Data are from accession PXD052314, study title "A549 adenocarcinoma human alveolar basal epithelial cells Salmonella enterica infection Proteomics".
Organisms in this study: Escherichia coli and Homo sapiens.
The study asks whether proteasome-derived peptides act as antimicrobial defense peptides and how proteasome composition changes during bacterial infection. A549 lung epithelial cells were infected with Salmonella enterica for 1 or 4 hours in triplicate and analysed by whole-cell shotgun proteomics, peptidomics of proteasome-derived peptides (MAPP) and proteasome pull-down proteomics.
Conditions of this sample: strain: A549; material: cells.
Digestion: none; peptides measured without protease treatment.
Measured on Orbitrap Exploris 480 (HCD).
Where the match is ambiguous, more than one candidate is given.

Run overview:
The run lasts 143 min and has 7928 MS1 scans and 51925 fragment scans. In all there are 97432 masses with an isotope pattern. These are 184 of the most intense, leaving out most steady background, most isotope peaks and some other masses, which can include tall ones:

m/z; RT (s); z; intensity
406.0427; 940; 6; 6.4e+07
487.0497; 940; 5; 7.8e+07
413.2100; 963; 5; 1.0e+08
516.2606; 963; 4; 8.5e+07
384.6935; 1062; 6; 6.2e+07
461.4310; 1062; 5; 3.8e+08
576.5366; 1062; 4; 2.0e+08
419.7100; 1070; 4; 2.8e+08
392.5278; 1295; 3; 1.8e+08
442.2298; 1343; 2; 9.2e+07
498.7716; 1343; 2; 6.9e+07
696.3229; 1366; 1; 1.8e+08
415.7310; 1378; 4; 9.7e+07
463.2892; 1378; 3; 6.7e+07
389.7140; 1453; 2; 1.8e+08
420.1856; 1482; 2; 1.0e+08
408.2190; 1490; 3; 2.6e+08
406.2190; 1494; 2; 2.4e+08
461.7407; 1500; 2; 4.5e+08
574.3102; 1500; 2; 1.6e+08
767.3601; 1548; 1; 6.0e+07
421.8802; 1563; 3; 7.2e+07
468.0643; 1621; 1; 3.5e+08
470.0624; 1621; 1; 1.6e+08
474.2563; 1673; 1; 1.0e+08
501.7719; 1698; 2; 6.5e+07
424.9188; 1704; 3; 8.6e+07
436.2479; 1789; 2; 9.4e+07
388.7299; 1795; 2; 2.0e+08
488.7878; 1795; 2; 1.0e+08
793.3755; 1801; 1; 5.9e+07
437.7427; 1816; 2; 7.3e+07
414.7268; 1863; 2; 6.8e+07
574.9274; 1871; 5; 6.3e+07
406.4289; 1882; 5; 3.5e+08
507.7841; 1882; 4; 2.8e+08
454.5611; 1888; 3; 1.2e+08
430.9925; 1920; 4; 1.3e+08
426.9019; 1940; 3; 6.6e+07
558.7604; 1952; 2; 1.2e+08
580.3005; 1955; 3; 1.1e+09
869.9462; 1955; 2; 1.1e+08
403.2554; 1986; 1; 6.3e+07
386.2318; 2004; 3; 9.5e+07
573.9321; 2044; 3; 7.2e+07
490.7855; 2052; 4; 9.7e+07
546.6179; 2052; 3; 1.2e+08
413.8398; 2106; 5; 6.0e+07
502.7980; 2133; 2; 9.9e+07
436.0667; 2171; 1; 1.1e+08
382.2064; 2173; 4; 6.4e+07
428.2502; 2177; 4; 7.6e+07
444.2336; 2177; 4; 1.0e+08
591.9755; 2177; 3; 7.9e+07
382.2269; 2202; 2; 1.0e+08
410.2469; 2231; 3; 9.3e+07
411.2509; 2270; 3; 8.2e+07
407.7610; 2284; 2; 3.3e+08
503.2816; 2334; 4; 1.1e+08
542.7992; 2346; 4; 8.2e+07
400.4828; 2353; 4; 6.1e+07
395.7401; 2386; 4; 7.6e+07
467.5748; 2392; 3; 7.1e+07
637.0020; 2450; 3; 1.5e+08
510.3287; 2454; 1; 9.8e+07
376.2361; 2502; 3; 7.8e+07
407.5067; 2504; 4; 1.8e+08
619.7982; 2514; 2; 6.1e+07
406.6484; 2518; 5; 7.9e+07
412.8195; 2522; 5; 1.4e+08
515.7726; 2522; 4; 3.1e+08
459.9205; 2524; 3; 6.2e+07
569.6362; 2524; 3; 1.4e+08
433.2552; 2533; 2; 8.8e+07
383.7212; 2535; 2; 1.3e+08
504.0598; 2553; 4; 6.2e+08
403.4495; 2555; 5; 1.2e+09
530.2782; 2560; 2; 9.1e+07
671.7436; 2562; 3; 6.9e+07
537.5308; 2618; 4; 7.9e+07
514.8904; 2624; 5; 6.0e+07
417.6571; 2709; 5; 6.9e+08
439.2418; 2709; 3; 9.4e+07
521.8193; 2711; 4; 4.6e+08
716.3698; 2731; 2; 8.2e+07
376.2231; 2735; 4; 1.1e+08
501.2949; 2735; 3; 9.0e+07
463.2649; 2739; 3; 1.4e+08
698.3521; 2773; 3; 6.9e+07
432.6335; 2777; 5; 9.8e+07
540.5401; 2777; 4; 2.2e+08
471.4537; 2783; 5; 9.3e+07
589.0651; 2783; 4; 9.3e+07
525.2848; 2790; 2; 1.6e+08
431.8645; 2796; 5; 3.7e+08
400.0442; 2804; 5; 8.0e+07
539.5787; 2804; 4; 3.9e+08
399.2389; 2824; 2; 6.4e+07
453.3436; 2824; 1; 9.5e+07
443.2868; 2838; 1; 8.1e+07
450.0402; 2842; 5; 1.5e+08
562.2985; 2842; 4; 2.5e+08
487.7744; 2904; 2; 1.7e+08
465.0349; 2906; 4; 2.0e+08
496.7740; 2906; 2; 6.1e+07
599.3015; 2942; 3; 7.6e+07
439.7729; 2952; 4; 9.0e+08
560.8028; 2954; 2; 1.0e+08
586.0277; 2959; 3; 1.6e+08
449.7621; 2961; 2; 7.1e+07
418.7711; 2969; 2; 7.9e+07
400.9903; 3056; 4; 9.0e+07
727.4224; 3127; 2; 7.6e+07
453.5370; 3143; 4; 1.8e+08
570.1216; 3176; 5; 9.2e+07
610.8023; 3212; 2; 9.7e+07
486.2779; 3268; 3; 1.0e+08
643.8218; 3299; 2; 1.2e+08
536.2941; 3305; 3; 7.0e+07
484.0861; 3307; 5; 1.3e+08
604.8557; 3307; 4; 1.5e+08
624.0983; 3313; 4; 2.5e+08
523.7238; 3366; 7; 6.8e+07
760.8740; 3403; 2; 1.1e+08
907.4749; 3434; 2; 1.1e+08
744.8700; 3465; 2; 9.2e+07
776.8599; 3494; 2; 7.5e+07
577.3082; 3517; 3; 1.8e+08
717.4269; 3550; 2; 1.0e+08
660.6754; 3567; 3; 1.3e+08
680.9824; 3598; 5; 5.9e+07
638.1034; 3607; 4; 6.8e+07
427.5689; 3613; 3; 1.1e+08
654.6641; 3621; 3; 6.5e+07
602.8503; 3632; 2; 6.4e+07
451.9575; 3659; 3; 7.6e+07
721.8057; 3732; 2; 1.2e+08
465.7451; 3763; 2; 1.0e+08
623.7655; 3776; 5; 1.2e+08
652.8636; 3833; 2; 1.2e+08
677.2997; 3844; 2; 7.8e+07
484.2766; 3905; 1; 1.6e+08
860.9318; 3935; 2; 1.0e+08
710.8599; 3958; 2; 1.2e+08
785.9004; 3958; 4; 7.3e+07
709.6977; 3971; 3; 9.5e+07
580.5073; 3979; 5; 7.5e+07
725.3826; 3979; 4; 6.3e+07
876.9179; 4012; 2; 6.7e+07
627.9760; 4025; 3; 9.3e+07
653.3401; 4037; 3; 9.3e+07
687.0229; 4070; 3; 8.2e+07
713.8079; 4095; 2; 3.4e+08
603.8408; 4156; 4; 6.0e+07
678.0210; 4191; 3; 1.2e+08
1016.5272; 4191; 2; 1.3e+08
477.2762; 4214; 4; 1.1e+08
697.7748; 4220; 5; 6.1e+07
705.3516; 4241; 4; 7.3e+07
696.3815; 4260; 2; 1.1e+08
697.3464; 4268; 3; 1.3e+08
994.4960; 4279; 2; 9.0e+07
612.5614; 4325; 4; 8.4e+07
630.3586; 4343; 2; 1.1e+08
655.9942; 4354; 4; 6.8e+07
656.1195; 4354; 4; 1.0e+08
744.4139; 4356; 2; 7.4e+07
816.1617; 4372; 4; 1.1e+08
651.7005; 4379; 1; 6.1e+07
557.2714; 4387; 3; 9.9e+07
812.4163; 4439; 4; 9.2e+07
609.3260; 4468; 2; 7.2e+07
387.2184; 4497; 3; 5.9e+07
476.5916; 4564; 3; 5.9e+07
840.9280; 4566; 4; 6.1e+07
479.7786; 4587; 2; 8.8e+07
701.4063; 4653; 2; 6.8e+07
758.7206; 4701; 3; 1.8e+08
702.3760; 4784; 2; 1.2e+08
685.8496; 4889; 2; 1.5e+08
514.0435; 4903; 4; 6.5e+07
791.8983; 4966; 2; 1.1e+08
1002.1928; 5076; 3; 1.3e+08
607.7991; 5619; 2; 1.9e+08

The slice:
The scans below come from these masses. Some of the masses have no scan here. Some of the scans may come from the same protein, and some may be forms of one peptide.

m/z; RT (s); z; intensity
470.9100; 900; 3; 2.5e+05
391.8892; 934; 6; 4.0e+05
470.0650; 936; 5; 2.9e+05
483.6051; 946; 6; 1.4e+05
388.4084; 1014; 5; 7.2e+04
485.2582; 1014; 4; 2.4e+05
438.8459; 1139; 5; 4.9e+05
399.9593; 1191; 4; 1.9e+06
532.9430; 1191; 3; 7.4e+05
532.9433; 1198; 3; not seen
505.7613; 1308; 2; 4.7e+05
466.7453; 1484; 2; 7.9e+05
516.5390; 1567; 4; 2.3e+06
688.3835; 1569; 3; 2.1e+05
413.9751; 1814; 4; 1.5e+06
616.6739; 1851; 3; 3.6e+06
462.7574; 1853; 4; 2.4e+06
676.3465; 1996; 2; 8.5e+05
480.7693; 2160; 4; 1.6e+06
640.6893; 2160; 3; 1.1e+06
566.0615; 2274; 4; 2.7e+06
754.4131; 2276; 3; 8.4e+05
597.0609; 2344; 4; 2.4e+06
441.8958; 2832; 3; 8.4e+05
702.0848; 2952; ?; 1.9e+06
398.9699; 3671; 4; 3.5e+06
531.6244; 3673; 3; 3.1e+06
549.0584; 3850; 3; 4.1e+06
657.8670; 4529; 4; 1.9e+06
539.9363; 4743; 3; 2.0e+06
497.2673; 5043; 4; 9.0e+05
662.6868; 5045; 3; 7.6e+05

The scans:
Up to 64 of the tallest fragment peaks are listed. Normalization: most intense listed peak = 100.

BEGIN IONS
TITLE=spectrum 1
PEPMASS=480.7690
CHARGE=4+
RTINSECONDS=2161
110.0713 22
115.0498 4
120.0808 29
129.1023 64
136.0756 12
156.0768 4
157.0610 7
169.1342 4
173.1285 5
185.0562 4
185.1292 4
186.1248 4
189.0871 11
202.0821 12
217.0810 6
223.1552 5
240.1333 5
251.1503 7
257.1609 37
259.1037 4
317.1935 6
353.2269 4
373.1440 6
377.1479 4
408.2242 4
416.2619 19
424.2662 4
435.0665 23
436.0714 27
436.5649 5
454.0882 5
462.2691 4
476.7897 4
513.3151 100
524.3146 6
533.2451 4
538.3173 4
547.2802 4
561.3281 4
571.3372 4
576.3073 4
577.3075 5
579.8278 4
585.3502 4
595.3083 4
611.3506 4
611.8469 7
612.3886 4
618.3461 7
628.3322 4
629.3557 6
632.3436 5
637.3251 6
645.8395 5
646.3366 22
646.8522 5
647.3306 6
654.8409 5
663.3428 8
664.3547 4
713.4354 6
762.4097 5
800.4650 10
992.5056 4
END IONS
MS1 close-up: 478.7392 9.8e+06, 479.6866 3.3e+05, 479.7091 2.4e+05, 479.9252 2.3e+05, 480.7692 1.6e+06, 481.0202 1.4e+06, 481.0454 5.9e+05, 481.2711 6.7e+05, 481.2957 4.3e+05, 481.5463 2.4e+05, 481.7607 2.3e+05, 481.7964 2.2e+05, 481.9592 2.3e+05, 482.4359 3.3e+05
Ion assignments: y3 +RAA (317.1935) | y4 +V (416.2619) | y5 +P (513.3151) | y5^2 (257.1609) | y6 +V (612.3886) | y7 +T (713.4354) | y8 +S (800.4650) | y11^2 +TEK (579.8278) | y12^2 +V (629.3557) | b2 +SN (202.0821) | b3 +G (259.1037) | b6 +YKI (663.3428) | b7 +V (762.4097) | b9 +TE (992.5056) | b12^2 +KST (654.8409) | b2-17 (185.0562) | b11-18^2 (595.3083) | b12-18^2 (645.8395) | b12-17^2 (646.3366) | internal-ST (189.0871) | internal-PVR (353.2269) | internal-PVRA (424.2662) | internal-GYKI (462.2691) | imm(Y) (136.0756)
Best match: SNGYKIVTEKSTVPVRAA
Confidence: 0.99

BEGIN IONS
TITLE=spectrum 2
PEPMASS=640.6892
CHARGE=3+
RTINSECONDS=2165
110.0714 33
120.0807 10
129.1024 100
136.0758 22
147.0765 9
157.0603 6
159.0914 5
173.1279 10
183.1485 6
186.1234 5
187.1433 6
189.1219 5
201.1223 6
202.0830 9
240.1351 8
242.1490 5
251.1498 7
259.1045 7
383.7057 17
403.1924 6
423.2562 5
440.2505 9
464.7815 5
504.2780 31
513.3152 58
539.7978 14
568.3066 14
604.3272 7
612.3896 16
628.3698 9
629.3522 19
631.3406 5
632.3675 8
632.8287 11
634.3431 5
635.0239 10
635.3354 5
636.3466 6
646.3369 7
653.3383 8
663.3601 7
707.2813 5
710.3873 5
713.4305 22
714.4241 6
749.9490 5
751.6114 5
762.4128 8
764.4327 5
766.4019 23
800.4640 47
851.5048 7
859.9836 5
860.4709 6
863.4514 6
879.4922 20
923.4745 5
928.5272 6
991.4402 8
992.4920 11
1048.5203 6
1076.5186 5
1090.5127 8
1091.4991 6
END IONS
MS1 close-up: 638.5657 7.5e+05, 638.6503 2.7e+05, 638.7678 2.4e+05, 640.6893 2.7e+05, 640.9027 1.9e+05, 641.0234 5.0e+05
Same neutral mass as scan 1, in a different charge state and at about the same time. Recurring here: that scan's b3, b7, b9, y5, y6, y7, y8 and y12^2.
Ion assignments: y5 (513.3152) | y6 +V (612.3896) | y7 +T (713.4305) | y8 +S (800.4640) | y9^2 +K (464.7815) | y12^2 +VTE (629.3522) | y14^2 +KI (749.9490) | y16^2 +GY (859.9836) | b2 +SN (202.0830) | b3 +G (259.1045) | b7 (762.4128) | b8 +T (863.4514) | b9 +E (992.4920) | b11^2 +KS (604.3272) | b12-17^2 (646.3369) | precursor-17^3 (635.0239) | imm(Y) (136.0758)
Best match: SNGYKIVTEKSTVPVRAA
Confidence: 0.99

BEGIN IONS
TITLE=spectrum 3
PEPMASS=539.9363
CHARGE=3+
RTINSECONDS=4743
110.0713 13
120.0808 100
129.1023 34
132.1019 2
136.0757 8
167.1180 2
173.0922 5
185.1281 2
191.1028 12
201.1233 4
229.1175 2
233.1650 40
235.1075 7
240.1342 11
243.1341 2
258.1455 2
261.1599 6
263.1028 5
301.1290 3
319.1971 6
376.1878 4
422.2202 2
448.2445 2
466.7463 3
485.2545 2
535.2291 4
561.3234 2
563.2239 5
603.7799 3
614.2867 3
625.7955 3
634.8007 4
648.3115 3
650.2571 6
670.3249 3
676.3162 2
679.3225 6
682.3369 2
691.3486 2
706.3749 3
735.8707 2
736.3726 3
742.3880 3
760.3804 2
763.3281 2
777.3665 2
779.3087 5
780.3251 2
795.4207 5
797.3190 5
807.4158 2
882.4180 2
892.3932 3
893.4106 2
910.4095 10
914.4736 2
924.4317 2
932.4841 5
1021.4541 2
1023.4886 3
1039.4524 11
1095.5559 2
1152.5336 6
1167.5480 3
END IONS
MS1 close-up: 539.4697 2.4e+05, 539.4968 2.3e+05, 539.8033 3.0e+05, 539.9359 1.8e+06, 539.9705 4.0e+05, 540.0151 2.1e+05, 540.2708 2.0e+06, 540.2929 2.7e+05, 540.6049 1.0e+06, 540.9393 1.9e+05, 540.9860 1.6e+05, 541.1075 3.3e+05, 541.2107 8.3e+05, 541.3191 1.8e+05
Ion assignments: y2 +TA (191.1028) | y3 +K (319.1971) | y4 +E (448.2445) | y5 +L (561.3234) | y7 +SF (795.4207) | y8 +H (932.4841) | y8^2 (466.7463) | y9 +Y (1095.5559) | y11^2 +DF (679.3225) | y12^2 +L (735.8707) | b2 +FL (261.1599) | b3 +D (376.1878) | b7 (910.4095) | y2-18 (173.0922) | y8-18 (914.4736) | y11-18^2 (670.3249) | b7-18 (892.3932) | a2 (233.1650) | a7 (882.4180) | internal-LD-28 (201.1233) | internal-LD (229.1175) | internal-SF (235.1075) | internal-EK-18 (240.1342) | internal-LE (243.1341) | internal-EK (258.1455) | internal-DF (263.1028) | internal-YH (301.1290) | internal-HSFL (485.2545) | internal-FYHS (535.2291) | internal-DFYH (563.2239) | imm(H) (110.0713) | imm(F) (120.0808) | imm(Y) (136.0757) | y12^2 iso1 (736.3726)
Best match: FLDFYHSFLEKTA
Confidence: 0.99

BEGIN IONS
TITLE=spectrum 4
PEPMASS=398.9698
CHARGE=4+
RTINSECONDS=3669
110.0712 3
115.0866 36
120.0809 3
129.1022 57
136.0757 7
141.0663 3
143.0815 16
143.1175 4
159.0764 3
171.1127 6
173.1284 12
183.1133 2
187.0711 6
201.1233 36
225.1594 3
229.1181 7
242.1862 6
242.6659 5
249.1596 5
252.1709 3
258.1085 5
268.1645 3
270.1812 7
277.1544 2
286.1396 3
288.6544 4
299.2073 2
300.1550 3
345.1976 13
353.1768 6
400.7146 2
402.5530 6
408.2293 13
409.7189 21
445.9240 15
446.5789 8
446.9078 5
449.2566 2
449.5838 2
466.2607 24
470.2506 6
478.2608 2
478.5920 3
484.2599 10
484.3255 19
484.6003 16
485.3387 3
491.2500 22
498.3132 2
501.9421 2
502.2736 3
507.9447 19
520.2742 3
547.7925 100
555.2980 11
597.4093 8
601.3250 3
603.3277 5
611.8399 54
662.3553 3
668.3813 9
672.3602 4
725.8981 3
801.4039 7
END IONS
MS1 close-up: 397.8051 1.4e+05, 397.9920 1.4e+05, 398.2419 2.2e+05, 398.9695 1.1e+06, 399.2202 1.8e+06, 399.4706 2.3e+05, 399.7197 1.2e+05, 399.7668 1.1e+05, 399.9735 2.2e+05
Ion assignments: y6^2 (345.1976) | y7^2 +E (409.7189) | y8^2 +I (466.2607) | y9^2 +Y (547.7925) | y10^2 +K (611.8399) | y10^3 (408.2293) | y11^2 +L (668.3813) | y11^3 (445.9240) | y12^2 +D (725.8981) | y13^3 +A (507.9447) | b2 +AA (143.0815) | b3 +D (258.1085) | b6 +LKY (662.3553) | y4-17 (498.3132) | y5-17 (601.3250) | y6-17 (672.3602) | y7-17 (801.4039) | y7-18^2 (400.7146) | y10-17^2 (603.3277) | a2 (115.0866) | internal-AD-28 (159.0764) | internal-AD (187.0711) | internal-DL-28 (201.1233) | internal-DL (229.1181) | internal-LK (242.1862) | internal-YI-28 (249.1596) | internal-YI (277.1544) | internal-ADL (300.1550) | internal-DLKY (520.2742) | imm(Y) (136.0757)
Best match: AADLKYIEACARRI
Confidence: 0.99

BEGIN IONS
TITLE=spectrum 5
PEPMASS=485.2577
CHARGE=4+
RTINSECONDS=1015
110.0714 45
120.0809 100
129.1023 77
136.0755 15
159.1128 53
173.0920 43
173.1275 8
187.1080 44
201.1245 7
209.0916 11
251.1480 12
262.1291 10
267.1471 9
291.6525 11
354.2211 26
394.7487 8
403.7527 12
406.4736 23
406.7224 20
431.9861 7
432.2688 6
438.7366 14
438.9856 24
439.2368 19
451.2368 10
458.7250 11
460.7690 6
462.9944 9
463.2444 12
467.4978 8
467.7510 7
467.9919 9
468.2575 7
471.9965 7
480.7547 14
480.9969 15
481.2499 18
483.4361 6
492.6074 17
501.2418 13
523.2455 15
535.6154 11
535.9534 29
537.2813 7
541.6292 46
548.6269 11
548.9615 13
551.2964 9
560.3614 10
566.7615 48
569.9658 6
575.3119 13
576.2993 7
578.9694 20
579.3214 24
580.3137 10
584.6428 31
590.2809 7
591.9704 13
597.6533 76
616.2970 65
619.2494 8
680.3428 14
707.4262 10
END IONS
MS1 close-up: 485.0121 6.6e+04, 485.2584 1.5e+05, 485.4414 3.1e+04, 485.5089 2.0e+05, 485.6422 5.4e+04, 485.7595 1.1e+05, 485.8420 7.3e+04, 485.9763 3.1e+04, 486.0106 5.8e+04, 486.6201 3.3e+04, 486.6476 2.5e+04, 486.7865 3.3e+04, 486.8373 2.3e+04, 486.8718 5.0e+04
Ion assignments: y2 +PA (187.1080) | y9^2 (501.2418) | y10^2 +M (566.7615) | y11^2 +V (616.2970) | y12^2 +K (680.3428) | y14^3 +RK (548.6269) | y15^3 +F (597.6533) | b5 (707.4262) | b5^2 (354.2211) | b6^2 +V (403.7527) | b13^3 (541.6292) | b14^3 +E (584.6428) | b6-18^2 (394.7487) | a2 (267.1471) | precursor-18^4 (480.7547) | precursor-17^4 (480.9969) | internal-FRK (432.2688) | imm(F) (120.0809) | precursor-17^4 iso1 (481.2499) | y14^3 iso1 (548.9615)
Best match: FFRKKVMGNRRSDEPA
Confidence: 0.99

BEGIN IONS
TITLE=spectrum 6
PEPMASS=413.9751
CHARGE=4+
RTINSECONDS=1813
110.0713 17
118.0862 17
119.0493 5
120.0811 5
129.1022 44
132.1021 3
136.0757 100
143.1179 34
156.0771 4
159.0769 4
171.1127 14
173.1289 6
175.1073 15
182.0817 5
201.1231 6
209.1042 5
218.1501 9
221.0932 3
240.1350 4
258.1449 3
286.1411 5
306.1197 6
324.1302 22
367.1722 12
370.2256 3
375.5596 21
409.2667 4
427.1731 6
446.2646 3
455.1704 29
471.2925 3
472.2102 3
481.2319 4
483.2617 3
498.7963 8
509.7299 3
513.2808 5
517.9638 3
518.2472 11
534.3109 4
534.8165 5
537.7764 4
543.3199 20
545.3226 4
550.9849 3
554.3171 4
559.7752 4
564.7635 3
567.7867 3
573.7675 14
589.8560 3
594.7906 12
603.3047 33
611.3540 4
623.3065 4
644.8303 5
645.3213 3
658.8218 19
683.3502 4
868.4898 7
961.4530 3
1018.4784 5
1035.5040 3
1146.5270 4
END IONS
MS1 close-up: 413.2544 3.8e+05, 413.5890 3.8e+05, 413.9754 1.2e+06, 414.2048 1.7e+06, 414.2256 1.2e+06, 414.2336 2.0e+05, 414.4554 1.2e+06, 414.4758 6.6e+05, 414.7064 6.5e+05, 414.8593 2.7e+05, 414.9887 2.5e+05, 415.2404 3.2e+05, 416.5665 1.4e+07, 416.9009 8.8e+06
Ion assignments: y2 +KA (218.1501) | y9^2 (471.2925) | y11^2 +GS (543.3199) | b2 +HA (209.1042) | b3 +D (324.1302) | b4 +M (455.1704) | y2-17 (201.1231) | y11-18^2 (534.3109) | b3-18 (306.1197) | b10-18 (961.4530) | b10-18^2 (481.2319) | b13-18^2 (645.3213) | a4 (427.1731) | internal-LGS-18 (240.1350) | internal-LGS (258.1449) | imm(H) (110.0713) | y11-18^2 iso1 (534.8165)
Best match: HADMLGSLGPKEAKKA
Confidence: 0.90

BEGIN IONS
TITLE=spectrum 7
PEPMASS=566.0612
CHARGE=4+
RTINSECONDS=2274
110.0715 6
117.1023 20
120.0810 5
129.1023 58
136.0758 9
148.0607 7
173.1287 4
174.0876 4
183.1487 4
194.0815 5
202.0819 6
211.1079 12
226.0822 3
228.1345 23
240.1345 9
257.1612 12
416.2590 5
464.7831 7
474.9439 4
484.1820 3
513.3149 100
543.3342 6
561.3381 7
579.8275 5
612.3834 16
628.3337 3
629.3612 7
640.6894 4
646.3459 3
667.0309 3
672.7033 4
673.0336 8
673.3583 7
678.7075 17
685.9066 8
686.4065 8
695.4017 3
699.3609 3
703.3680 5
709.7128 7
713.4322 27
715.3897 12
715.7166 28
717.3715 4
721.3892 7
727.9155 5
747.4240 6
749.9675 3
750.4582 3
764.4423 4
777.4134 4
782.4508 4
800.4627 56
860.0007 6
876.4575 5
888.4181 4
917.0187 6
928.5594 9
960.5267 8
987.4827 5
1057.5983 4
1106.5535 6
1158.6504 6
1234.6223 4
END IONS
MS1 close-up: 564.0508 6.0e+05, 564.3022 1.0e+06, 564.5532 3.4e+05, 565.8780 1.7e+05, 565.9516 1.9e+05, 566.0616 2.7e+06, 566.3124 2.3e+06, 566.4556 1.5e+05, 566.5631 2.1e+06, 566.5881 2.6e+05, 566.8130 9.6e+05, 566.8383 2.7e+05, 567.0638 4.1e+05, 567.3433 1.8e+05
Against scan 1, the neutral mass is about 341.17 Da heavier. The peaks in common include that scan's y4, y5, y5^2, y6, y7, y8, y11^2 and y12^2.
Ion assignments: y4 (416.2590) | y5 +P (513.3149) | y5^2 (257.1612) | y6 +V (612.3834) | y7 +T (713.4322) | y8 +S (800.4627) | y9 +K (928.5594) | y9^2 (464.7831) | y10 +E (1057.5983) | y11 +T (1158.6504) | y11^2 (579.8275) | y12^2 +V (629.3612) | y13^2 +I (685.9066) | y16^2 +GYK (860.0007) | y17^2 +N (917.0187) | y18^2 +S (960.5267) | y18^3 (640.6894) | y19^3 +N (678.7075) | y20^3 +Q (721.3892) | b2 +VQ (228.1345) | y8-18 (782.4508) | b2-17 (211.1079) | b9-17 (987.4827) | internal-NS-28 (174.0876) | internal-NS (202.0819) | imm(Y) (136.0758) | y13^2 iso1 (686.4065)
Best match: VQNSNGYKIVTEKSTVPVRAA
Confidence: 0.99

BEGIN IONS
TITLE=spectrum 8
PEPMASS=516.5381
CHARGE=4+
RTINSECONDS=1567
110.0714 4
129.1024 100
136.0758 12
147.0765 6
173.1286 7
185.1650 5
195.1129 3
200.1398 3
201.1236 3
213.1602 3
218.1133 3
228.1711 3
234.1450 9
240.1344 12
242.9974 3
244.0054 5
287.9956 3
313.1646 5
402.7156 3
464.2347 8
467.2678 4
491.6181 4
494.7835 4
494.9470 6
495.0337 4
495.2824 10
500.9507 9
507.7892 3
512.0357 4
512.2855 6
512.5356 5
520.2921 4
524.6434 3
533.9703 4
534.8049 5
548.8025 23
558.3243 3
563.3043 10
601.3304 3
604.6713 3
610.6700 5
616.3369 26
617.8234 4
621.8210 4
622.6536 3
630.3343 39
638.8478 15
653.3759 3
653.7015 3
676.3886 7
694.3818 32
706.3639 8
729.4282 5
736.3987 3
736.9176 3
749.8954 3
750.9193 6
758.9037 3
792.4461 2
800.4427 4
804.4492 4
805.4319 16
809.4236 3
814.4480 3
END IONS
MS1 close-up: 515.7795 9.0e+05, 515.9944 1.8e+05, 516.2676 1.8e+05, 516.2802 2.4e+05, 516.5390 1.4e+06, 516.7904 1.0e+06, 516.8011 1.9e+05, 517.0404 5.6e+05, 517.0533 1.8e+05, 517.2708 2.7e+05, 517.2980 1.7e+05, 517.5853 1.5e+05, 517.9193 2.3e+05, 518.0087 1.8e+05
Ion assignments: y2 +KS (234.1450) | y4 +TE (464.2347) | y5 +V (563.3043) | y6 +I (676.3886) | b9^2 (520.2921) | b10^2 +G (548.8025) | b11^2 +Y (630.3343) | b12^2 +K (694.3818) | b13^2 +I (750.9193) | b13^3 (500.9507) | b14^3 +V (533.9703) | b16^3 +TE (610.6700) | b17^3 +K (653.3759) | b11-17^2 (621.8210) | precursor-18^4 (512.0357) | precursor-17^4 (512.2855) | imm(Y) (136.0758) | precursor-17^4 iso1 (512.5356)
Best match: ARRIVQNSNGYKIVTEKS
Confidence: 0.90

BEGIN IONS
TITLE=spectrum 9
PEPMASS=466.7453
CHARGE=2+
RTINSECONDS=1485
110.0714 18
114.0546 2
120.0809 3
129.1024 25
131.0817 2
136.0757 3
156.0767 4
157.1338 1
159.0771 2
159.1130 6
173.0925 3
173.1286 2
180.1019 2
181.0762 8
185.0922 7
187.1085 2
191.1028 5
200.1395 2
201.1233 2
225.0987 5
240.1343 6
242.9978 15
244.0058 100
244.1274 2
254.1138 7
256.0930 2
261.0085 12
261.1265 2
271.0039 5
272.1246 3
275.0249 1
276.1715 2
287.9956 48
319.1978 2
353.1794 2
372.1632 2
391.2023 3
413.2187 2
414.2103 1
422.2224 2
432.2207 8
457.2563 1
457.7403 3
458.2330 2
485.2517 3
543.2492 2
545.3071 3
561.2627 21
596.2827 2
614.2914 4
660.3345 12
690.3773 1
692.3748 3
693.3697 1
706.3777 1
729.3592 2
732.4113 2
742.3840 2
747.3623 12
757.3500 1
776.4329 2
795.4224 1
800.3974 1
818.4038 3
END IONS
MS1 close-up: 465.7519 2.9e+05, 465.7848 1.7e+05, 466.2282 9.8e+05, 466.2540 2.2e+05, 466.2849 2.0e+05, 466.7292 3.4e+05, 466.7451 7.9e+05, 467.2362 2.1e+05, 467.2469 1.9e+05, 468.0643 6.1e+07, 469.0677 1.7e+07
Against scan 3, the neutral mass is about 685.31 Da lighter. Shared peaks include that scan's y2, y3 and y7. Shifted by that mass: scan 3's b7 to 225.0987 (b2 here).
Ion assignments: y2 +TA (191.1028) | y3 +K (319.1978) | y7 (795.4224) | b2 +HS (225.0987) | b3 +F (372.1632) | b4 +L (485.2517) | b5 +E (614.2914) | b6 +K (742.3840) | b7^2 +T (422.2224) | y2-18 (173.0925) | y6-18 (690.3773) | b5-18 (596.2827) | b7-18^2 (413.2187) | a4 (457.2563) | precursor-18^2 (457.7403) | precursor-17^2 (458.2330) | imm(H) (110.0714) | imm(F) (120.0809)
Best match: HSFLEKTA
Confidence: 0.90

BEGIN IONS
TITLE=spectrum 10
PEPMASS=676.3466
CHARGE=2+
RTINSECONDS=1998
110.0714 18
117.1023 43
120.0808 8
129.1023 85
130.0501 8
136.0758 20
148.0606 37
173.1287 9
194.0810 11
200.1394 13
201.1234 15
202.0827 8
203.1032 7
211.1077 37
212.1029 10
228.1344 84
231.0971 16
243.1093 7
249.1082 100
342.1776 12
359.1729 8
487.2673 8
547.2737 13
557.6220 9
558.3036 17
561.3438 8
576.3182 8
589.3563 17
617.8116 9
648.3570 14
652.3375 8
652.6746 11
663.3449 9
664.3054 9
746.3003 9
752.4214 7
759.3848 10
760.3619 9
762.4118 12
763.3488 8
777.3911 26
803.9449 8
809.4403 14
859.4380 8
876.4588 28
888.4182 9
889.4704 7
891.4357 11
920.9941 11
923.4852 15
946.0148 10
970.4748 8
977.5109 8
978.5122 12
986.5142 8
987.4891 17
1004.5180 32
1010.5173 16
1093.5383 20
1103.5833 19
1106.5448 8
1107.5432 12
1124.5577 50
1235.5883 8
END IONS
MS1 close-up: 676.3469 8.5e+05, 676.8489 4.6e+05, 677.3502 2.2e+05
Relative to scan 7, the neutral mass is about 909.54 Da lighter. Shared peaks include scan 7's b2. Shifted by that mass: that scan's y10 to 148.0606 (y1 here), y11 to 249.1082 (y2 here).
Ion assignments: y1 +E (148.0606) | y2 +T (249.1082) | y5 +KIV (589.3563) | y6 +Y (752.4214) | y7 +G (809.4403) | y8 +N (923.4852) | y9 +S (1010.5173) | y10 +N (1124.5577) | b2 +VQ (228.1344) | b3 +N (342.1776) | b8 (891.4357) | b9 +I (1004.5180) | b10 +V (1103.5833) | y1-18 (130.0501) | y2-18 (231.0971) | y10-18 (1106.5448) | y10-17 (1107.5432) | y11-17 (1235.5883) | y11-18^2 (617.8116) | b2-17 (211.1077) | b9-18 (986.5142) | b9-17 (987.4891) | a2 (200.1394) | internal-VT-28 (173.1287) | internal-VT (201.1234) | internal-NS (202.0827) | internal-QN (243.1093) | imm(Y) (136.0758)
Best match: VQNSNGYKIVTE
Confidence: 0.99

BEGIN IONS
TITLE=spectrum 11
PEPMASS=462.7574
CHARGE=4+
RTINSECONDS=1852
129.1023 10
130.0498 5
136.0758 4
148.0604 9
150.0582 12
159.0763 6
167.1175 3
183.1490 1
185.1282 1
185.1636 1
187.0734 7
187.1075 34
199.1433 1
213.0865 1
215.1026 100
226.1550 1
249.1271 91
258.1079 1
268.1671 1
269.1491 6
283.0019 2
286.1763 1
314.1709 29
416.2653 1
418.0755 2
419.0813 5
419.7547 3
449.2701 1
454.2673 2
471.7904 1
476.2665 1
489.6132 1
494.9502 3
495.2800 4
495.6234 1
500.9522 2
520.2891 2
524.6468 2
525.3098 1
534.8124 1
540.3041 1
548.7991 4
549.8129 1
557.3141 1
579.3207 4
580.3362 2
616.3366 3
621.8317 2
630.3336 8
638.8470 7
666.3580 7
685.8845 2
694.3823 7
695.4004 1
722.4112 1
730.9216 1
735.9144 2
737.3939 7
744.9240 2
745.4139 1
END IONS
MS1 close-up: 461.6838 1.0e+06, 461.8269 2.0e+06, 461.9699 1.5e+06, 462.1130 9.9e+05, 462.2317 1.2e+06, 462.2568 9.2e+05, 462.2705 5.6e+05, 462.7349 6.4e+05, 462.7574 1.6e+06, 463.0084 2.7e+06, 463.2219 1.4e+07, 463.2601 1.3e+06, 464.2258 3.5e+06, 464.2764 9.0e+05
Relative to scan 8, the neutral mass is about 215.12 Da lighter. Shared peaks include that scan's b9^2, b10^2, b11^2, b12^2 and b13^3.
Ion assignments: y1 +E (148.0604) | b7^2 (419.7547) | b9^2 +SN (520.2891) | b10^2 +G (548.7991) | b11^2 +Y (630.3336) | b12^2 +K (694.3823) | b13^3 +I (500.9522) | y1-18 (130.0498) | y5-18^2 (286.1763) | b8-18^2 (454.2673) | imm(Y) (136.0758)
Best match: ARRIVQNSNGYKIVTE
Confidence: 0.90

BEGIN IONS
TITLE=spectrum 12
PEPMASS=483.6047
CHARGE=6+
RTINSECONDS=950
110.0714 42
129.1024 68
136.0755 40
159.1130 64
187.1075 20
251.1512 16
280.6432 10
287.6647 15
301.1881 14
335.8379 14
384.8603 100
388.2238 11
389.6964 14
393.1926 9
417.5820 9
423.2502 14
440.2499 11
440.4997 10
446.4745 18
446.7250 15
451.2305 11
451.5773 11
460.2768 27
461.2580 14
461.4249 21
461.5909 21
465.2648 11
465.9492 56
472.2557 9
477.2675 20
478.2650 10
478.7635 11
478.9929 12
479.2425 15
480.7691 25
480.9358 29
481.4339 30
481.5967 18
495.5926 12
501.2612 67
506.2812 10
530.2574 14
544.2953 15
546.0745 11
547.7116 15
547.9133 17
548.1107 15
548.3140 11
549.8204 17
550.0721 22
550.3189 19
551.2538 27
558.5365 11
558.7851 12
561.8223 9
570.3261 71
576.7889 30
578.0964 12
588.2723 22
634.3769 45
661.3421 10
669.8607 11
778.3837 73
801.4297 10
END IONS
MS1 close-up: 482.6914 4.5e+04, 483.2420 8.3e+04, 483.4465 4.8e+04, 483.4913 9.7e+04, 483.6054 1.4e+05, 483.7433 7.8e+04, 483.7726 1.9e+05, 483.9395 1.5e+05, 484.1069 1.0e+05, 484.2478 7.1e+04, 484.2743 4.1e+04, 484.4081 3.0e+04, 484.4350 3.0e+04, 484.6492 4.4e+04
Ion assignments: y9^2 (570.3261) | y10^2 +K (634.3769) | y10^3 (423.2502) | y11^3 +K (465.9492) | b4 (588.2723) | b13^3 (501.2612) | y1-18 (129.1024) | precursor-17^6 (480.7691) | imm(H) (110.0714) | imm(Y) (136.0755) | precursor-17^6 iso1 (480.9358)
Best match: YMRHLGVRTKSGDKKSGRNFFRKK
Confidence: 0.60
Other possibilities: other 0.40

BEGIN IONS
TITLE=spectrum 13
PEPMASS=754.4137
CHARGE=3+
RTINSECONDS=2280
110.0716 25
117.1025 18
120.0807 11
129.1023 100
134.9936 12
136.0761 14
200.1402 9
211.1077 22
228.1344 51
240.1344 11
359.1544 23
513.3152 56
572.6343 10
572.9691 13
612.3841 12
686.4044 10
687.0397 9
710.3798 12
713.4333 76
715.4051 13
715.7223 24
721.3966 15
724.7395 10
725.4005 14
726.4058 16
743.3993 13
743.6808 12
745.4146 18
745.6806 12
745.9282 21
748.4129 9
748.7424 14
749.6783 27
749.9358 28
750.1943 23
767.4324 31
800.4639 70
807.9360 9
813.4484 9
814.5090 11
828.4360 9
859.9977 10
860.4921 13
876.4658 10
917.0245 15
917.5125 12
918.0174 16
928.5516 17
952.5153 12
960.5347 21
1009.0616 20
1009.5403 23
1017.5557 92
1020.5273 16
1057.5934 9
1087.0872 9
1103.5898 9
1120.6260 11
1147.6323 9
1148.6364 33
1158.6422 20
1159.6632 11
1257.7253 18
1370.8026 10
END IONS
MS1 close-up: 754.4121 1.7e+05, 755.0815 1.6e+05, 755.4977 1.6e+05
The same neutral mass as scan 7, at another charge and at about the same time. Shared peaks include scan 7's y8, y9, y10, y11, y16^2, y17^2, y18^2 and y20^3.
Ion assignments: y5 (513.3152) | y6 +V (612.3841) | y7 +T (713.4333) | y8 +S (800.4639) | y9 +K (928.5516) | y10 +E (1057.5934) | y11 +T (1158.6422) | y12 +V (1257.7253) | y13 +I (1370.8026) | y16^2 +GYK (859.9977) | y17^2 +N (917.0245) | y18^2 +S (960.5347) | y19^2 +N (1017.5557) | y20^3 +Q (721.3966) | b2 +VQ (228.1344) | b10 (1103.5898) | b2-17 (211.1077) | a2 (200.1402) | precursor-18^3 (748.4129) | precursor-17^3 (748.7424) | imm(Y) (136.0761) | y16^2 iso1 (860.4921)
Best match: VQNSNGYKIVTEKSTVPVRAA
Confidence: 0.99

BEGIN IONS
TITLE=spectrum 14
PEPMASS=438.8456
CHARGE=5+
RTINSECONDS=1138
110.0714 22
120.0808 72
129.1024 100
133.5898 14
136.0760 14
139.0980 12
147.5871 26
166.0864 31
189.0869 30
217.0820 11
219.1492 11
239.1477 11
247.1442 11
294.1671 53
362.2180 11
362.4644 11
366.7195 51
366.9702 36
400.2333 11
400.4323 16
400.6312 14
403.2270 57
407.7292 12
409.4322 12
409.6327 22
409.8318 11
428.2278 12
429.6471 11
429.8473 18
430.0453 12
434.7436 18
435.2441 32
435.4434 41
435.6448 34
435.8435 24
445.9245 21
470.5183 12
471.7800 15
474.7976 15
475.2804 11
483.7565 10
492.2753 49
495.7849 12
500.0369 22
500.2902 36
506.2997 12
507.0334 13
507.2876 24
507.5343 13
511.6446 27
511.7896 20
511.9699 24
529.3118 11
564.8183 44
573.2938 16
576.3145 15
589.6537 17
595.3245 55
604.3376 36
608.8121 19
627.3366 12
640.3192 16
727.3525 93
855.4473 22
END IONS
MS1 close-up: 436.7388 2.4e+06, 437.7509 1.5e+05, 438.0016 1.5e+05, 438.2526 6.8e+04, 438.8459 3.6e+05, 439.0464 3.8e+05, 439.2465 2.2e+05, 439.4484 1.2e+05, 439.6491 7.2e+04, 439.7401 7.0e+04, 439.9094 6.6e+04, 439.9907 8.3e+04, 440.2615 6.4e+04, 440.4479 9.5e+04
Ion assignments: y1 +F (166.0864) | y5 (640.3192) | y6 +S (727.3525) | y7 +K (855.4473) | y7^2 (428.2278) | y8^2 +K (492.2753) | y15^3 (576.3145) | y16^3 +G (595.3245) | b2 +RH (294.1671) | b2^2 (147.5871) | b8^2 (474.7976) | b11^2 +SGD (604.3376) | b11^3 (403.2270) | b12^3 +K (445.9245) | y8-17^2 (483.7565) | precursor-18^5 (435.2441) | precursor-17^5 (435.4434) | imm(H) (110.0714) | imm(F) (120.0808) | precursor-17^5 iso1 (435.6448) | precursor-17^5 iso2 (435.8435)
Best match: RHLGVRTKSGDKKSGRNFF
Confidence: 0.99

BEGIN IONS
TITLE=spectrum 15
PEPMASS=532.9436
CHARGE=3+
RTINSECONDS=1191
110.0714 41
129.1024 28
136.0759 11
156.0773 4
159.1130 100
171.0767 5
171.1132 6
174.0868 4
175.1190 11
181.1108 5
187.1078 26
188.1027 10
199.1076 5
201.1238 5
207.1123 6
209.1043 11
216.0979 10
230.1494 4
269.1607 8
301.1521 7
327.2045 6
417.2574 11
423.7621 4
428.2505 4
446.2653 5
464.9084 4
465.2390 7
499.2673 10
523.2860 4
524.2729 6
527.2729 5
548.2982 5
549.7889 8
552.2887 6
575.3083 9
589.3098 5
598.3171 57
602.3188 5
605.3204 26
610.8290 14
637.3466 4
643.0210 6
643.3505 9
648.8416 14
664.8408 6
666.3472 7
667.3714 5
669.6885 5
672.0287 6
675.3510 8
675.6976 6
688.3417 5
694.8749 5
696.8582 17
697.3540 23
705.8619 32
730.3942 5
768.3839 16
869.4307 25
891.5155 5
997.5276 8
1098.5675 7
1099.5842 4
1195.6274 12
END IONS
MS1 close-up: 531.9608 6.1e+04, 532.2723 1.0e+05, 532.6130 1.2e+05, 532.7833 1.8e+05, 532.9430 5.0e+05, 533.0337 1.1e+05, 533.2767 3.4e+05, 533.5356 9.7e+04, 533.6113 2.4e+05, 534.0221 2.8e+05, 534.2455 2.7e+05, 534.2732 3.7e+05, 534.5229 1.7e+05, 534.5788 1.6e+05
Ion assignments: y1 +R (175.1190) | y4 +GKG (417.2574) | y5 +M (548.2982) | y6 +G (605.3204) | y7 +Y (768.3839) | y8 +T (869.4307) | y9 +K (997.5276) | y9^2 (499.2673) | y10 +T (1098.5675) | y10^2 (549.7889) | y11 +P (1195.6274) | y11^2 (598.3171) | y12^2 +T (648.8416) | y13^2 +N (705.8619) | b2 +SV (187.1078) | b3 +N (301.1521) | y11-18^2 (589.3098) | y13-18^2 (696.8582) | y13-17^2 (697.3540) | a2 (159.1130) | precursor-17^3 (527.2729) | internal-TP-28 (171.1132) | internal-NT-28 (188.1027) | internal-TP (199.1076) | internal-NT (216.0979) | internal-TK (230.1494) | internal-PTK (327.2045) | internal-TPTK (428.2505) | imm(Y) (136.0759)
Best match: SVNTPTKTYGMGKGR
Confidence: 0.99

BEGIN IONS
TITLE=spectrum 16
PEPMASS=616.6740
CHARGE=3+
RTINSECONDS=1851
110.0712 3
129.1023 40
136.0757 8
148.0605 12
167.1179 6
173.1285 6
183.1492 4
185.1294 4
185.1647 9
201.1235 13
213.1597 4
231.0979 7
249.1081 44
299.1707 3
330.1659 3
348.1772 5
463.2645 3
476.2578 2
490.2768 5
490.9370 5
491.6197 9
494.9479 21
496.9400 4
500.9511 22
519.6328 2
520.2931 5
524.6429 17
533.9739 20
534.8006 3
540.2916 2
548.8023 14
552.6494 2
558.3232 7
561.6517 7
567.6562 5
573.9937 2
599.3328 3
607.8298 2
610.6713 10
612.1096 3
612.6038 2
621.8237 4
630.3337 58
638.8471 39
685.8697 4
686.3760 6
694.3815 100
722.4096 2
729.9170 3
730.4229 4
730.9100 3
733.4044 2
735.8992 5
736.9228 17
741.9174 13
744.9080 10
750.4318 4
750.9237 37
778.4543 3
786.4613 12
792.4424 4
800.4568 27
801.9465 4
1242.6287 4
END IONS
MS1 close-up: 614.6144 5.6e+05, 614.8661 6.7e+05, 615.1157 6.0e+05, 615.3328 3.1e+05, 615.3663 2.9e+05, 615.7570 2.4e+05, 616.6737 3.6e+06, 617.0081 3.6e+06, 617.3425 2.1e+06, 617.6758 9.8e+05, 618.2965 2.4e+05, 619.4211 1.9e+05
Same neutral mass as scan 11, at another charge and at about the same time. The peaks in common include scan 11's b9^2, b10^2, b11^2, b12^2 and y1.
Ion assignments: y1 +E (148.0605) | y2 +T (249.1081) | y3 +V (348.1772) | b9^2 (520.2931) | b10^2 +G (548.8023) | b11^2 +Y (630.3337) | b12^2 +K (694.3815) | b13^2 +I (750.9237) | b14^2 +V (800.4568) | y2-18 (231.0979) | y3-18 (330.1659) | b10-17^2 (540.2916) | b11-17 (1242.6287) | b11-17^2 (621.8237) | b12-17^2 (685.8697) | b13-18^2 (741.9174) | precursor-18^3 (610.6713) | internal-VT-28 (173.1285) | internal-IV-28 (185.1647) | internal-VT (201.1235) | internal-IV (213.1597) | imm(Y) (136.0757) | b12-17^2 iso1 (686.3760)
Best match: ARRIVQNSNGYKIVTE
Confidence: 0.99

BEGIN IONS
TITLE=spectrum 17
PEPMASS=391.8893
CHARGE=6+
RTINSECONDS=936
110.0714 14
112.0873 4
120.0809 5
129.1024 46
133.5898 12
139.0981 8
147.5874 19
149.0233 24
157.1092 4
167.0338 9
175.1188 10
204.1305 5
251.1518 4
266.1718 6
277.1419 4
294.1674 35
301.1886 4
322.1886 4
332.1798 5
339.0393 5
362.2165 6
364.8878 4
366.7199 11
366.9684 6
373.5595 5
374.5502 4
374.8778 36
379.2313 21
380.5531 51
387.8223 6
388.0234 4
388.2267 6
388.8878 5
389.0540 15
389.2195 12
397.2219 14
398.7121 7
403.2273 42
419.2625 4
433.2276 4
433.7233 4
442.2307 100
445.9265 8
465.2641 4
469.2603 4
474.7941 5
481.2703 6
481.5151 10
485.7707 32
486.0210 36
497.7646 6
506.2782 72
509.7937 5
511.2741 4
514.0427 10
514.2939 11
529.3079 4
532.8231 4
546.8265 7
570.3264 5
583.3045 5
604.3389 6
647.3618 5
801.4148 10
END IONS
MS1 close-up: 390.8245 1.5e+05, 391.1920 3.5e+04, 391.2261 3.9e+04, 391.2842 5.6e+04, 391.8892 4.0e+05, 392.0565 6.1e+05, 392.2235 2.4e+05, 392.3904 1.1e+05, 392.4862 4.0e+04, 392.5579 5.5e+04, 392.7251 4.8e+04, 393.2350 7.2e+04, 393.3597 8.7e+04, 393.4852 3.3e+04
Against scan 14, this peptide measures about 156.10 Da heavier. Shared peaks include scan 14's b2, b2^2, b8^2, b11^2, b11^3 and b12^3. Shifted by that mass, divided by the ion's charge: that scan's y1 to 322.1886 (y2 here), y7^2 to 506.2782 (y8^2 here), y8^2 to 570.3264 (y9^2 here), y16^3 to 647.3618 (y17^3 here).
Ion assignments: y1 +R (175.1188) | y2 +F (322.1886) | y3 +F (469.2603) | y4 +N (583.3045) | y6^2 +GR (398.7121) | y7^2 +S (442.2307) | y8^2 +K (506.2782) | y9^2 +K (570.3264) | y9^3 (380.5531) | y17^3 (647.3618) | b2 +RH (294.1674) | b2^2 (147.5874) | b3^2 +L (204.1305) | b8^2 (474.7941) | b10^2 +SG (546.8265) | b10^3 (364.8878) | b11^2 +D (604.3389) | b11^3 (403.2273) | b12^3 +K (445.9265) | y1-18 (157.1092) | y7-18^2 (433.2276) | y7-17^2 (433.7233) | y8-17^2 (497.7646) | b2-17 (277.1419) | b9-17^2 (509.7937) | a2 (266.1718) | precursor-18^6 (388.8878) | precursor-17^6 (389.0540) | internal-HL (251.1518) | imm(H) (110.0714) | imm(R-17) (112.0873) | imm(F) (120.0809) | precursor-17^6 iso1 (389.2195)
Best match: RHLGVRTKSGDKKSGRNFFR
Confidence: 0.99

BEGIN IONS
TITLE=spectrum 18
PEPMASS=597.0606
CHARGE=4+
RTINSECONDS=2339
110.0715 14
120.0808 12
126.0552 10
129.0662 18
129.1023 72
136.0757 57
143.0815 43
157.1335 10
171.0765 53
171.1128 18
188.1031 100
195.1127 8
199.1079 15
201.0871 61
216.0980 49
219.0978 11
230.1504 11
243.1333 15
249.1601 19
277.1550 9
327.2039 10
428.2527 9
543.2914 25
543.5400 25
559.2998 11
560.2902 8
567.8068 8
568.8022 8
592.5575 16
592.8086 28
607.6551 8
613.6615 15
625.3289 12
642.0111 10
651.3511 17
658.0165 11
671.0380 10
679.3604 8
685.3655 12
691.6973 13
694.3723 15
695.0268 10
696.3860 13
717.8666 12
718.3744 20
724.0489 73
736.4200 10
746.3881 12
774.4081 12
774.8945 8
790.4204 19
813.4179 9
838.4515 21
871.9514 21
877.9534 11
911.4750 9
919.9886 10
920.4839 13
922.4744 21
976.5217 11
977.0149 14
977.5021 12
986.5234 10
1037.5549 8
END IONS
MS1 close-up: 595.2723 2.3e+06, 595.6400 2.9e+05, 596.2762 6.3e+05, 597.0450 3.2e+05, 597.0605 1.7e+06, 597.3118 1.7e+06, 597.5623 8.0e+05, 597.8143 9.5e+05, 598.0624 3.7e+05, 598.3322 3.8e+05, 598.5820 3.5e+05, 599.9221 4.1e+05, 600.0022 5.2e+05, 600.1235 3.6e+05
Ion assignments: y2 +EA (219.0978) | y6 (736.4200) | y8 +AD (922.4744) | y13^2 (696.3860) | y15^2 +GM (790.4204) | y16^2 +Y (871.9514) | y18^2 +KT (986.5234) | y18^3 (658.0165) | y19^3 +T (691.6973) | y20^3 +P (724.0489) | y20^4 (543.2914) | b2 +NT (216.0980) | b19^3 (685.3655) | y2-18 (201.0871) | y18-18^2 (977.5021) | b6-18 (625.3289) | a2 (188.1031) | precursor-18^4 (592.5575) | precursor-17^4 (592.8086) | internal-AA (143.0815) | internal-TP-28 (171.1128) | internal-TP (199.1079) | internal-TK (230.1504) | internal-IE (243.1333) | internal-YI-28 (249.1601) | internal-YI (277.1550) | internal-PTK (327.2039) | internal-TPTK (428.2527) | imm(Y) (136.0757) | y20^4 iso1 (543.5400)
Best match: NTPTKTYGMGKGRAADLKYIEA
Confidence: 0.90

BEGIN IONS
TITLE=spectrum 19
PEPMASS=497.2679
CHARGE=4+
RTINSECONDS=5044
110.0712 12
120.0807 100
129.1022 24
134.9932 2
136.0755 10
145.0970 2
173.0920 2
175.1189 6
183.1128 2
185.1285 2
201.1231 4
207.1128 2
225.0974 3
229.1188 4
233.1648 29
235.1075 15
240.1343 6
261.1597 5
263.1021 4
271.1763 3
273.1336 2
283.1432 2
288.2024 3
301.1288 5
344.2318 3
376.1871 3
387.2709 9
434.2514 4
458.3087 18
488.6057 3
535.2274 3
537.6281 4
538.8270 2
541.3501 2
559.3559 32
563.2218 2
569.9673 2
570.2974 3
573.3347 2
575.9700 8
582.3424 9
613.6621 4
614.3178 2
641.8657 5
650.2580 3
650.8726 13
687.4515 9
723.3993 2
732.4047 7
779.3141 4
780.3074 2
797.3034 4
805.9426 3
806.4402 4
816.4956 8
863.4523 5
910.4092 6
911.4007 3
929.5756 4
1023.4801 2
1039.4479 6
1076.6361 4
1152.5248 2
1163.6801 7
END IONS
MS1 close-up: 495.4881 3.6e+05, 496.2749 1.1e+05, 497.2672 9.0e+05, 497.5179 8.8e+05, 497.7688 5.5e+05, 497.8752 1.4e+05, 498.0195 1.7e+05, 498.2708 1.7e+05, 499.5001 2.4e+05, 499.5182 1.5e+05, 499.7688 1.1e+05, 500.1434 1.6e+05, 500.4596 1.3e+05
Relative to scan 3, the neutral mass is about 368.26 Da heavier. The peaks in common include scan 3's b2, b3 and b7. Moved by the same mass: that scan's y2 to 559.3559 (y5 here), y3 to 687.4515 (y6 here), y4 to 816.4956 (y7 here), y5 to 929.5756 (y8 here), y7 to 1163.6801 (y10 here).
Ion assignments: y1 +R (175.1189) | y2 +L (288.2024) | y3 +V (387.2709) | y4 +A (458.3087) | y5 +T (559.3559) | y6 +K (687.4515) | y6^2 (344.2318) | y7 +E (816.4956) | y8 +L (929.5756) | y9^2 +F (538.8270) | y10 +S (1163.6801) | y10^2 (582.3424) | y11^2 +H (650.8726) | y11^3 (434.2514) | y12^2 +Y (732.4047) | y12^3 (488.6057) | y13^2 +F (805.9426) | y13^3 (537.6281) | y14^2 +D (863.4523) | y14^3 (575.9700) | y15^3 +L (613.6621) | b2 +FL (261.1597) | b3 +D (376.1871) | b7 (910.4092) | y2-17 (271.1763) | y5-18 (541.3501) | y10-18^2 (573.3347) | y11-18^2 (641.8657) | y12-18^2 (723.3993) | a2 (233.1648) | internal-TA-28 (145.0970) | internal-TA (173.0920) | internal-LD-28 (201.1231) | internal-SF-28 (207.1128) | internal-HS (225.0974) | internal-LD (229.1188) | internal-SF (235.1075) | internal-DF (263.1021) | internal-YH-28 (273.1336) | internal-YH (301.1288) | internal-FYHS (535.2274) | internal-DFYH (563.2218) | imm(H) (110.0712) | imm(F) (120.0807) | imm(Y) (136.0755) | y13^2 iso1 (806.4402)
Best match: FLDFYHSFLEKTAVLR
Confidence: 0.99

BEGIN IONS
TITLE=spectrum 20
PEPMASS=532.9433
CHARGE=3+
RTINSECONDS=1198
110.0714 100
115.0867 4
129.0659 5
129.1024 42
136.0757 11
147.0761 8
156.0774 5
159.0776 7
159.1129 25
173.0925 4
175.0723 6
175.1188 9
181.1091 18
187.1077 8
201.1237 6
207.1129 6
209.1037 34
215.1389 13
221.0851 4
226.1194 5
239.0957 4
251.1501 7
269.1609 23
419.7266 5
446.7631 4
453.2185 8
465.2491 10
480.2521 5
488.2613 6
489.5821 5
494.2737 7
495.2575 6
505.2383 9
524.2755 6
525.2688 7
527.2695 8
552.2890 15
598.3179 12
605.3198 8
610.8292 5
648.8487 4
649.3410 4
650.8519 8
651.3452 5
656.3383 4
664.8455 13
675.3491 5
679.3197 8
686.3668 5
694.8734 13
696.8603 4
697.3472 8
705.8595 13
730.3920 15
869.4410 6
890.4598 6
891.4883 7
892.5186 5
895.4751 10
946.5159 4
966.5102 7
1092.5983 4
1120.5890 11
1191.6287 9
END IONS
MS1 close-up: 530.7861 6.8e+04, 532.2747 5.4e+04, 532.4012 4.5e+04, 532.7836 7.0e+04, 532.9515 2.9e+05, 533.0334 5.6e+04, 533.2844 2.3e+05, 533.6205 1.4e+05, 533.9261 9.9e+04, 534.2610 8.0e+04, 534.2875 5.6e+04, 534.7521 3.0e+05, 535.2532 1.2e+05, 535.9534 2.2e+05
The same precursor as scan 15 and at about the same time. The peaks in common include scan 15's b2, y1, y6, y8, y11^2, y12^2 and y13^2.
Ion assignments: y1 +R (175.1188) | y6 (605.3198) | y8 +TY (869.4410) | y11^2 +PTK (598.3179) | y12^2 +T (648.8487) | y13^2 +N (705.8595) | b2 +SV (187.1077) | b10^2 (525.2688) | y13-18^2 (696.8603) | y13-17^2 (697.3472) | a2 (159.1129) | precursor-17^3 (527.2695) | imm(Y) (136.0757)
Best match: SVNTPTKTYGMGKGR
Confidence: 0.99

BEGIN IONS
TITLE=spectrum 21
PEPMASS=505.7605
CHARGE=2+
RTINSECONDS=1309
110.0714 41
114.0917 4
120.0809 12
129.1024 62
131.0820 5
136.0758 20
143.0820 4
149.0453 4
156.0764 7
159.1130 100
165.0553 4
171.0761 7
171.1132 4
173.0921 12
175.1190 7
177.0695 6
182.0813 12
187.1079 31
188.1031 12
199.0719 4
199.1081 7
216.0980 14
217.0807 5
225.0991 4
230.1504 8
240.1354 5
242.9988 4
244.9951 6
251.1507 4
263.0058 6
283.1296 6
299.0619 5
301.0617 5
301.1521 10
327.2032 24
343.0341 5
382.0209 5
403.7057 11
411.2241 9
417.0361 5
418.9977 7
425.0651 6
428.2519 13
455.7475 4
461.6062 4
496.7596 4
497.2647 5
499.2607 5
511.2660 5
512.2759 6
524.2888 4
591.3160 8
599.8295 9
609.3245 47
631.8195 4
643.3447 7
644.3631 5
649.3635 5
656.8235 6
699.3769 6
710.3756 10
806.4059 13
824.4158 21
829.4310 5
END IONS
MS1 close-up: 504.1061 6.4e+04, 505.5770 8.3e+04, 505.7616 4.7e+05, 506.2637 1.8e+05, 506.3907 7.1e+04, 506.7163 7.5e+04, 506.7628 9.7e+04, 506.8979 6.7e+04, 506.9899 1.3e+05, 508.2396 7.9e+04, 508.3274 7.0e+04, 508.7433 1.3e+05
Compared with scan 15, the neutral mass is about 586.30 Da lighter. Shared peaks include scan 15's b2 and b3. Shifted by that mass: scan 15's y7 to 182.0813 (y1 here), y8 to 283.1296 (y2 here), y9 to 411.2241 (y3 here), y10 to 512.2759 (y4 here), y11 to 609.3245 (y5 here).
Ion assignments: y1 +Y (182.0813) | y2 +T (283.1296) | y3 +K (411.2241) | y4 +T (512.2759) | y5 +P (609.3245) | y6 +T (710.3756) | y7 +N (824.4158) | b2 +SV (187.1079) | b3 +N (301.1521) | y5-18 (591.3160) | y7-18 (806.4059) | y7-18^2 (403.7057) | a2 (159.1130) | precursor-18^2 (496.7596) | internal-TP-28 (171.1132) | internal-NT-28 (188.1031) | internal-TP (199.1081) | internal-NT (216.0980) | internal-TK (230.1504) | internal-PTK (327.2032) | internal-TPTK (428.2519) | imm(Y) (136.0758) | precursor-18^2 iso1 (497.2647)
Best match: SVNTPTKTY
Confidence: 0.99

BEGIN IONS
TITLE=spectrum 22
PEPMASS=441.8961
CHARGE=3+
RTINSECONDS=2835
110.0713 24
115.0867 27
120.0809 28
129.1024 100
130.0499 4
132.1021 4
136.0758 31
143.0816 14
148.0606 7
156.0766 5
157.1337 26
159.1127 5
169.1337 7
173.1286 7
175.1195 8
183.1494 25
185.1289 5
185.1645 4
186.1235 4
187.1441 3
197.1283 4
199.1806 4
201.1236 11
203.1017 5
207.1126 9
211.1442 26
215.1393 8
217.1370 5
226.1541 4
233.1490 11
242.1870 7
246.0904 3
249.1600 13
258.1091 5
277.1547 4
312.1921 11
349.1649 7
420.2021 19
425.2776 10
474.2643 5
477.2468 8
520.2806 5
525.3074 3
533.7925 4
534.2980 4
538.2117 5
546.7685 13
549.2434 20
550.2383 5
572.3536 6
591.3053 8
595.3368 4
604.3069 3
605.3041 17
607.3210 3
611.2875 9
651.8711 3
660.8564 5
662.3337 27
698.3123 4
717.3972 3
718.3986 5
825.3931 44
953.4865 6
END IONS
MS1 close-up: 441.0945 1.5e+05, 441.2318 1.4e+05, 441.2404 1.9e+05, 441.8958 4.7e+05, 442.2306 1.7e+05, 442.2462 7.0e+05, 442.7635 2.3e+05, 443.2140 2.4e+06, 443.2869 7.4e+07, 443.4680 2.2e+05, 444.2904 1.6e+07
Against scan 4, the neutral mass is about 269.18 Da lighter. Shared peaks include that scan's b2 and b3. Shifted by that mass, divided by the ion's charge: that scan's y10^2 to 477.2468 (y8^2 here), y11^2 to 533.7925 (y9^2 here), y12^2 to 591.3053 (y10^2 here).
Ion assignments: y1 +R (175.1195) | y3 +CA (349.1649) | y4 +A (420.2021) | y5 +E (549.2434) | y6 +I (662.3337) | y7 +Y (825.3931) | y8 +K (953.4865) | y8^2 (477.2468) | y9^2 +L (533.7925) | y10^2 +D (591.3053) | b2 +AA (143.0816) | b3 +D (258.1091) | a2 (115.0867) | internal-ACA (246.0904) | internal-DLKY (520.2806) | imm(Y) (136.0758) | y9^2 iso1 (534.2980)
Best match: AADLKYIEACAR
Confidence: 0.99

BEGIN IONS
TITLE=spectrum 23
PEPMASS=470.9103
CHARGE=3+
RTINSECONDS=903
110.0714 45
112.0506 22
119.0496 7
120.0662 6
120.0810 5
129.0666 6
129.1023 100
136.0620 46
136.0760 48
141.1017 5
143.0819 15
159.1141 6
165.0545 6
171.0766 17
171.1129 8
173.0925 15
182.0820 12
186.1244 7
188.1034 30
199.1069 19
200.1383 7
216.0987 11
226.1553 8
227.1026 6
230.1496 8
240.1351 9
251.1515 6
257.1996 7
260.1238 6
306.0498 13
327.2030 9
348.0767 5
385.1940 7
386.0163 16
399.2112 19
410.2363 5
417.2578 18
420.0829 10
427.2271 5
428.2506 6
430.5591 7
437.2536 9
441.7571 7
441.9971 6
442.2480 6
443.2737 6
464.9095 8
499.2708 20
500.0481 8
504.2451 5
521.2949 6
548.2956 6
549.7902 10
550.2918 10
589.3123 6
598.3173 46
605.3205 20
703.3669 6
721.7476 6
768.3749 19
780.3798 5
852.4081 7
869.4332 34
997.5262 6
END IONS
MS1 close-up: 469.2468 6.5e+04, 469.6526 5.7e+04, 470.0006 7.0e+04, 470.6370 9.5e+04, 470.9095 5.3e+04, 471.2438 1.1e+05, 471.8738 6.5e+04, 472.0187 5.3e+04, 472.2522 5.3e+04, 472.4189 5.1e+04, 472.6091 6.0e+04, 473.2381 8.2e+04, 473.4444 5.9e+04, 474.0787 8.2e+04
Compared with scan 20, this peptide measures about 186.10 Da lighter. Shared peaks include that scan's y6, y8 and y11^2.
Ion assignments: y4 (417.2578) | y5 +M (548.2956) | y6 +G (605.3205) | y7 +Y (768.3749) | y8 +T (869.4332) | y9 +K (997.5262) | y9^2 (499.2708) | y10^2 +T (549.7902) | y11^2 +P (598.3173) | y11^3 (399.2112) | b2 +NT (216.0987) | y8-17 (852.4081) | y11-18^2 (589.3123) | a2 (188.1034) | precursor-18^3 (464.9095) | internal-PTK (327.2030) | internal-TPTK (428.2506) | imm(Y) (136.0760) | y10^2 iso1 (550.2918)
Best match: NTPTKTYGMGKGR
Confidence: 0.99

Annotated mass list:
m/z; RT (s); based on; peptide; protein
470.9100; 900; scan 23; NTPTKTYGMGKGR; UGDH
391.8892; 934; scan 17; RHLGVRTKSGDKKSGRNFFR; ARHGEF1
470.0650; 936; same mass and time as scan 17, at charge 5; RHLGVRTKSGDKKSGRNFFR; ARHGEF1
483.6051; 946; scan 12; YMRHLGVRTKSGDKKSGRNFFRKK (uncertain); ARHGEF1, if the peptide is right
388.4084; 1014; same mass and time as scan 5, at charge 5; FFRKKVMGNRRSDEPA; ARHGEF1
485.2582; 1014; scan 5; FFRKKVMGNRRSDEPA; ARHGEF1
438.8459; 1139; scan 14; RHLGVRTKSGDKKSGRNFF; ARHGEF1
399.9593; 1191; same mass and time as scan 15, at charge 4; SVNTPTKTYGMGKGR; UGDH
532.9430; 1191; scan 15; SVNTPTKTYGMGKGR; UGDH
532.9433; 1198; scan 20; SVNTPTKTYGMGKGR; UGDH
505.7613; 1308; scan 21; SVNTPTKTY; UGDH
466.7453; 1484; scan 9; HSFLEKTA; ARHGEF1
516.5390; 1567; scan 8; ARRIVQNSNGYKIVTEKS; UGDH
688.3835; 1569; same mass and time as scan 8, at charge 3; ARRIVQNSNGYKIVTEKS; UGDH
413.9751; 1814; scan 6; HADMLGSLGPKEAKKA; ARHGEF1
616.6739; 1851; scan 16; ARRIVQNSNGYKIVTE; UGDH
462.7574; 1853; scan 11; ARRIVQNSNGYKIVTE; UGDH
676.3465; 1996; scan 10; VQNSNGYKIVTE; UGDH
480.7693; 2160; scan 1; SNGYKIVTEKSTVPVRAA; UGDH
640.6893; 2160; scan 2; SNGYKIVTEKSTVPVRAA; UGDH
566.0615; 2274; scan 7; VQNSNGYKIVTEKSTVPVRAA; UGDH
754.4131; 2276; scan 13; VQNSNGYKIVTEKSTVPVRAA; UGDH
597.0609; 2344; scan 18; NTPTKTYGMGKGRAADLKYIEA; UGDH
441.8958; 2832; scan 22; AADLKYIEACAR; UGDH
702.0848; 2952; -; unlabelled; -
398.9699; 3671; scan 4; AADLKYIEACARRI; UGDH
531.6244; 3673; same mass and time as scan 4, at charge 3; AADLKYIEACARRI; UGDH
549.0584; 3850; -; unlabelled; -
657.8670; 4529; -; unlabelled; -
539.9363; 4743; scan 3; FLDFYHSFLEKTA; ARHGEF1
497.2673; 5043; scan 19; FLDFYHSFLEKTAVLR; ARHGEF1
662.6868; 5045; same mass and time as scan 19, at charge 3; FLDFYHSFLEKTAVLR; ARHGEF1

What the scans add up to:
- Scans 1, 2, 4, 7, 8, 10, 11, 13, 15, 16, 18, 20, 21, 22 and 23: 11 peptides of UDP-glucose 6-dehydrogenase (UGDH, O60701). These scans cover residues 88-137 of its 494 residues.
- Scans 3, 5, 6, 9, 14, 17 and 19: 7 peptides of Rho guanine nucleotide exchange factor 1 (ARHGEF1, Q92888). These scans cover residues 80-111 and 227-259 of its 912 residues. Scan 12 may belong here too.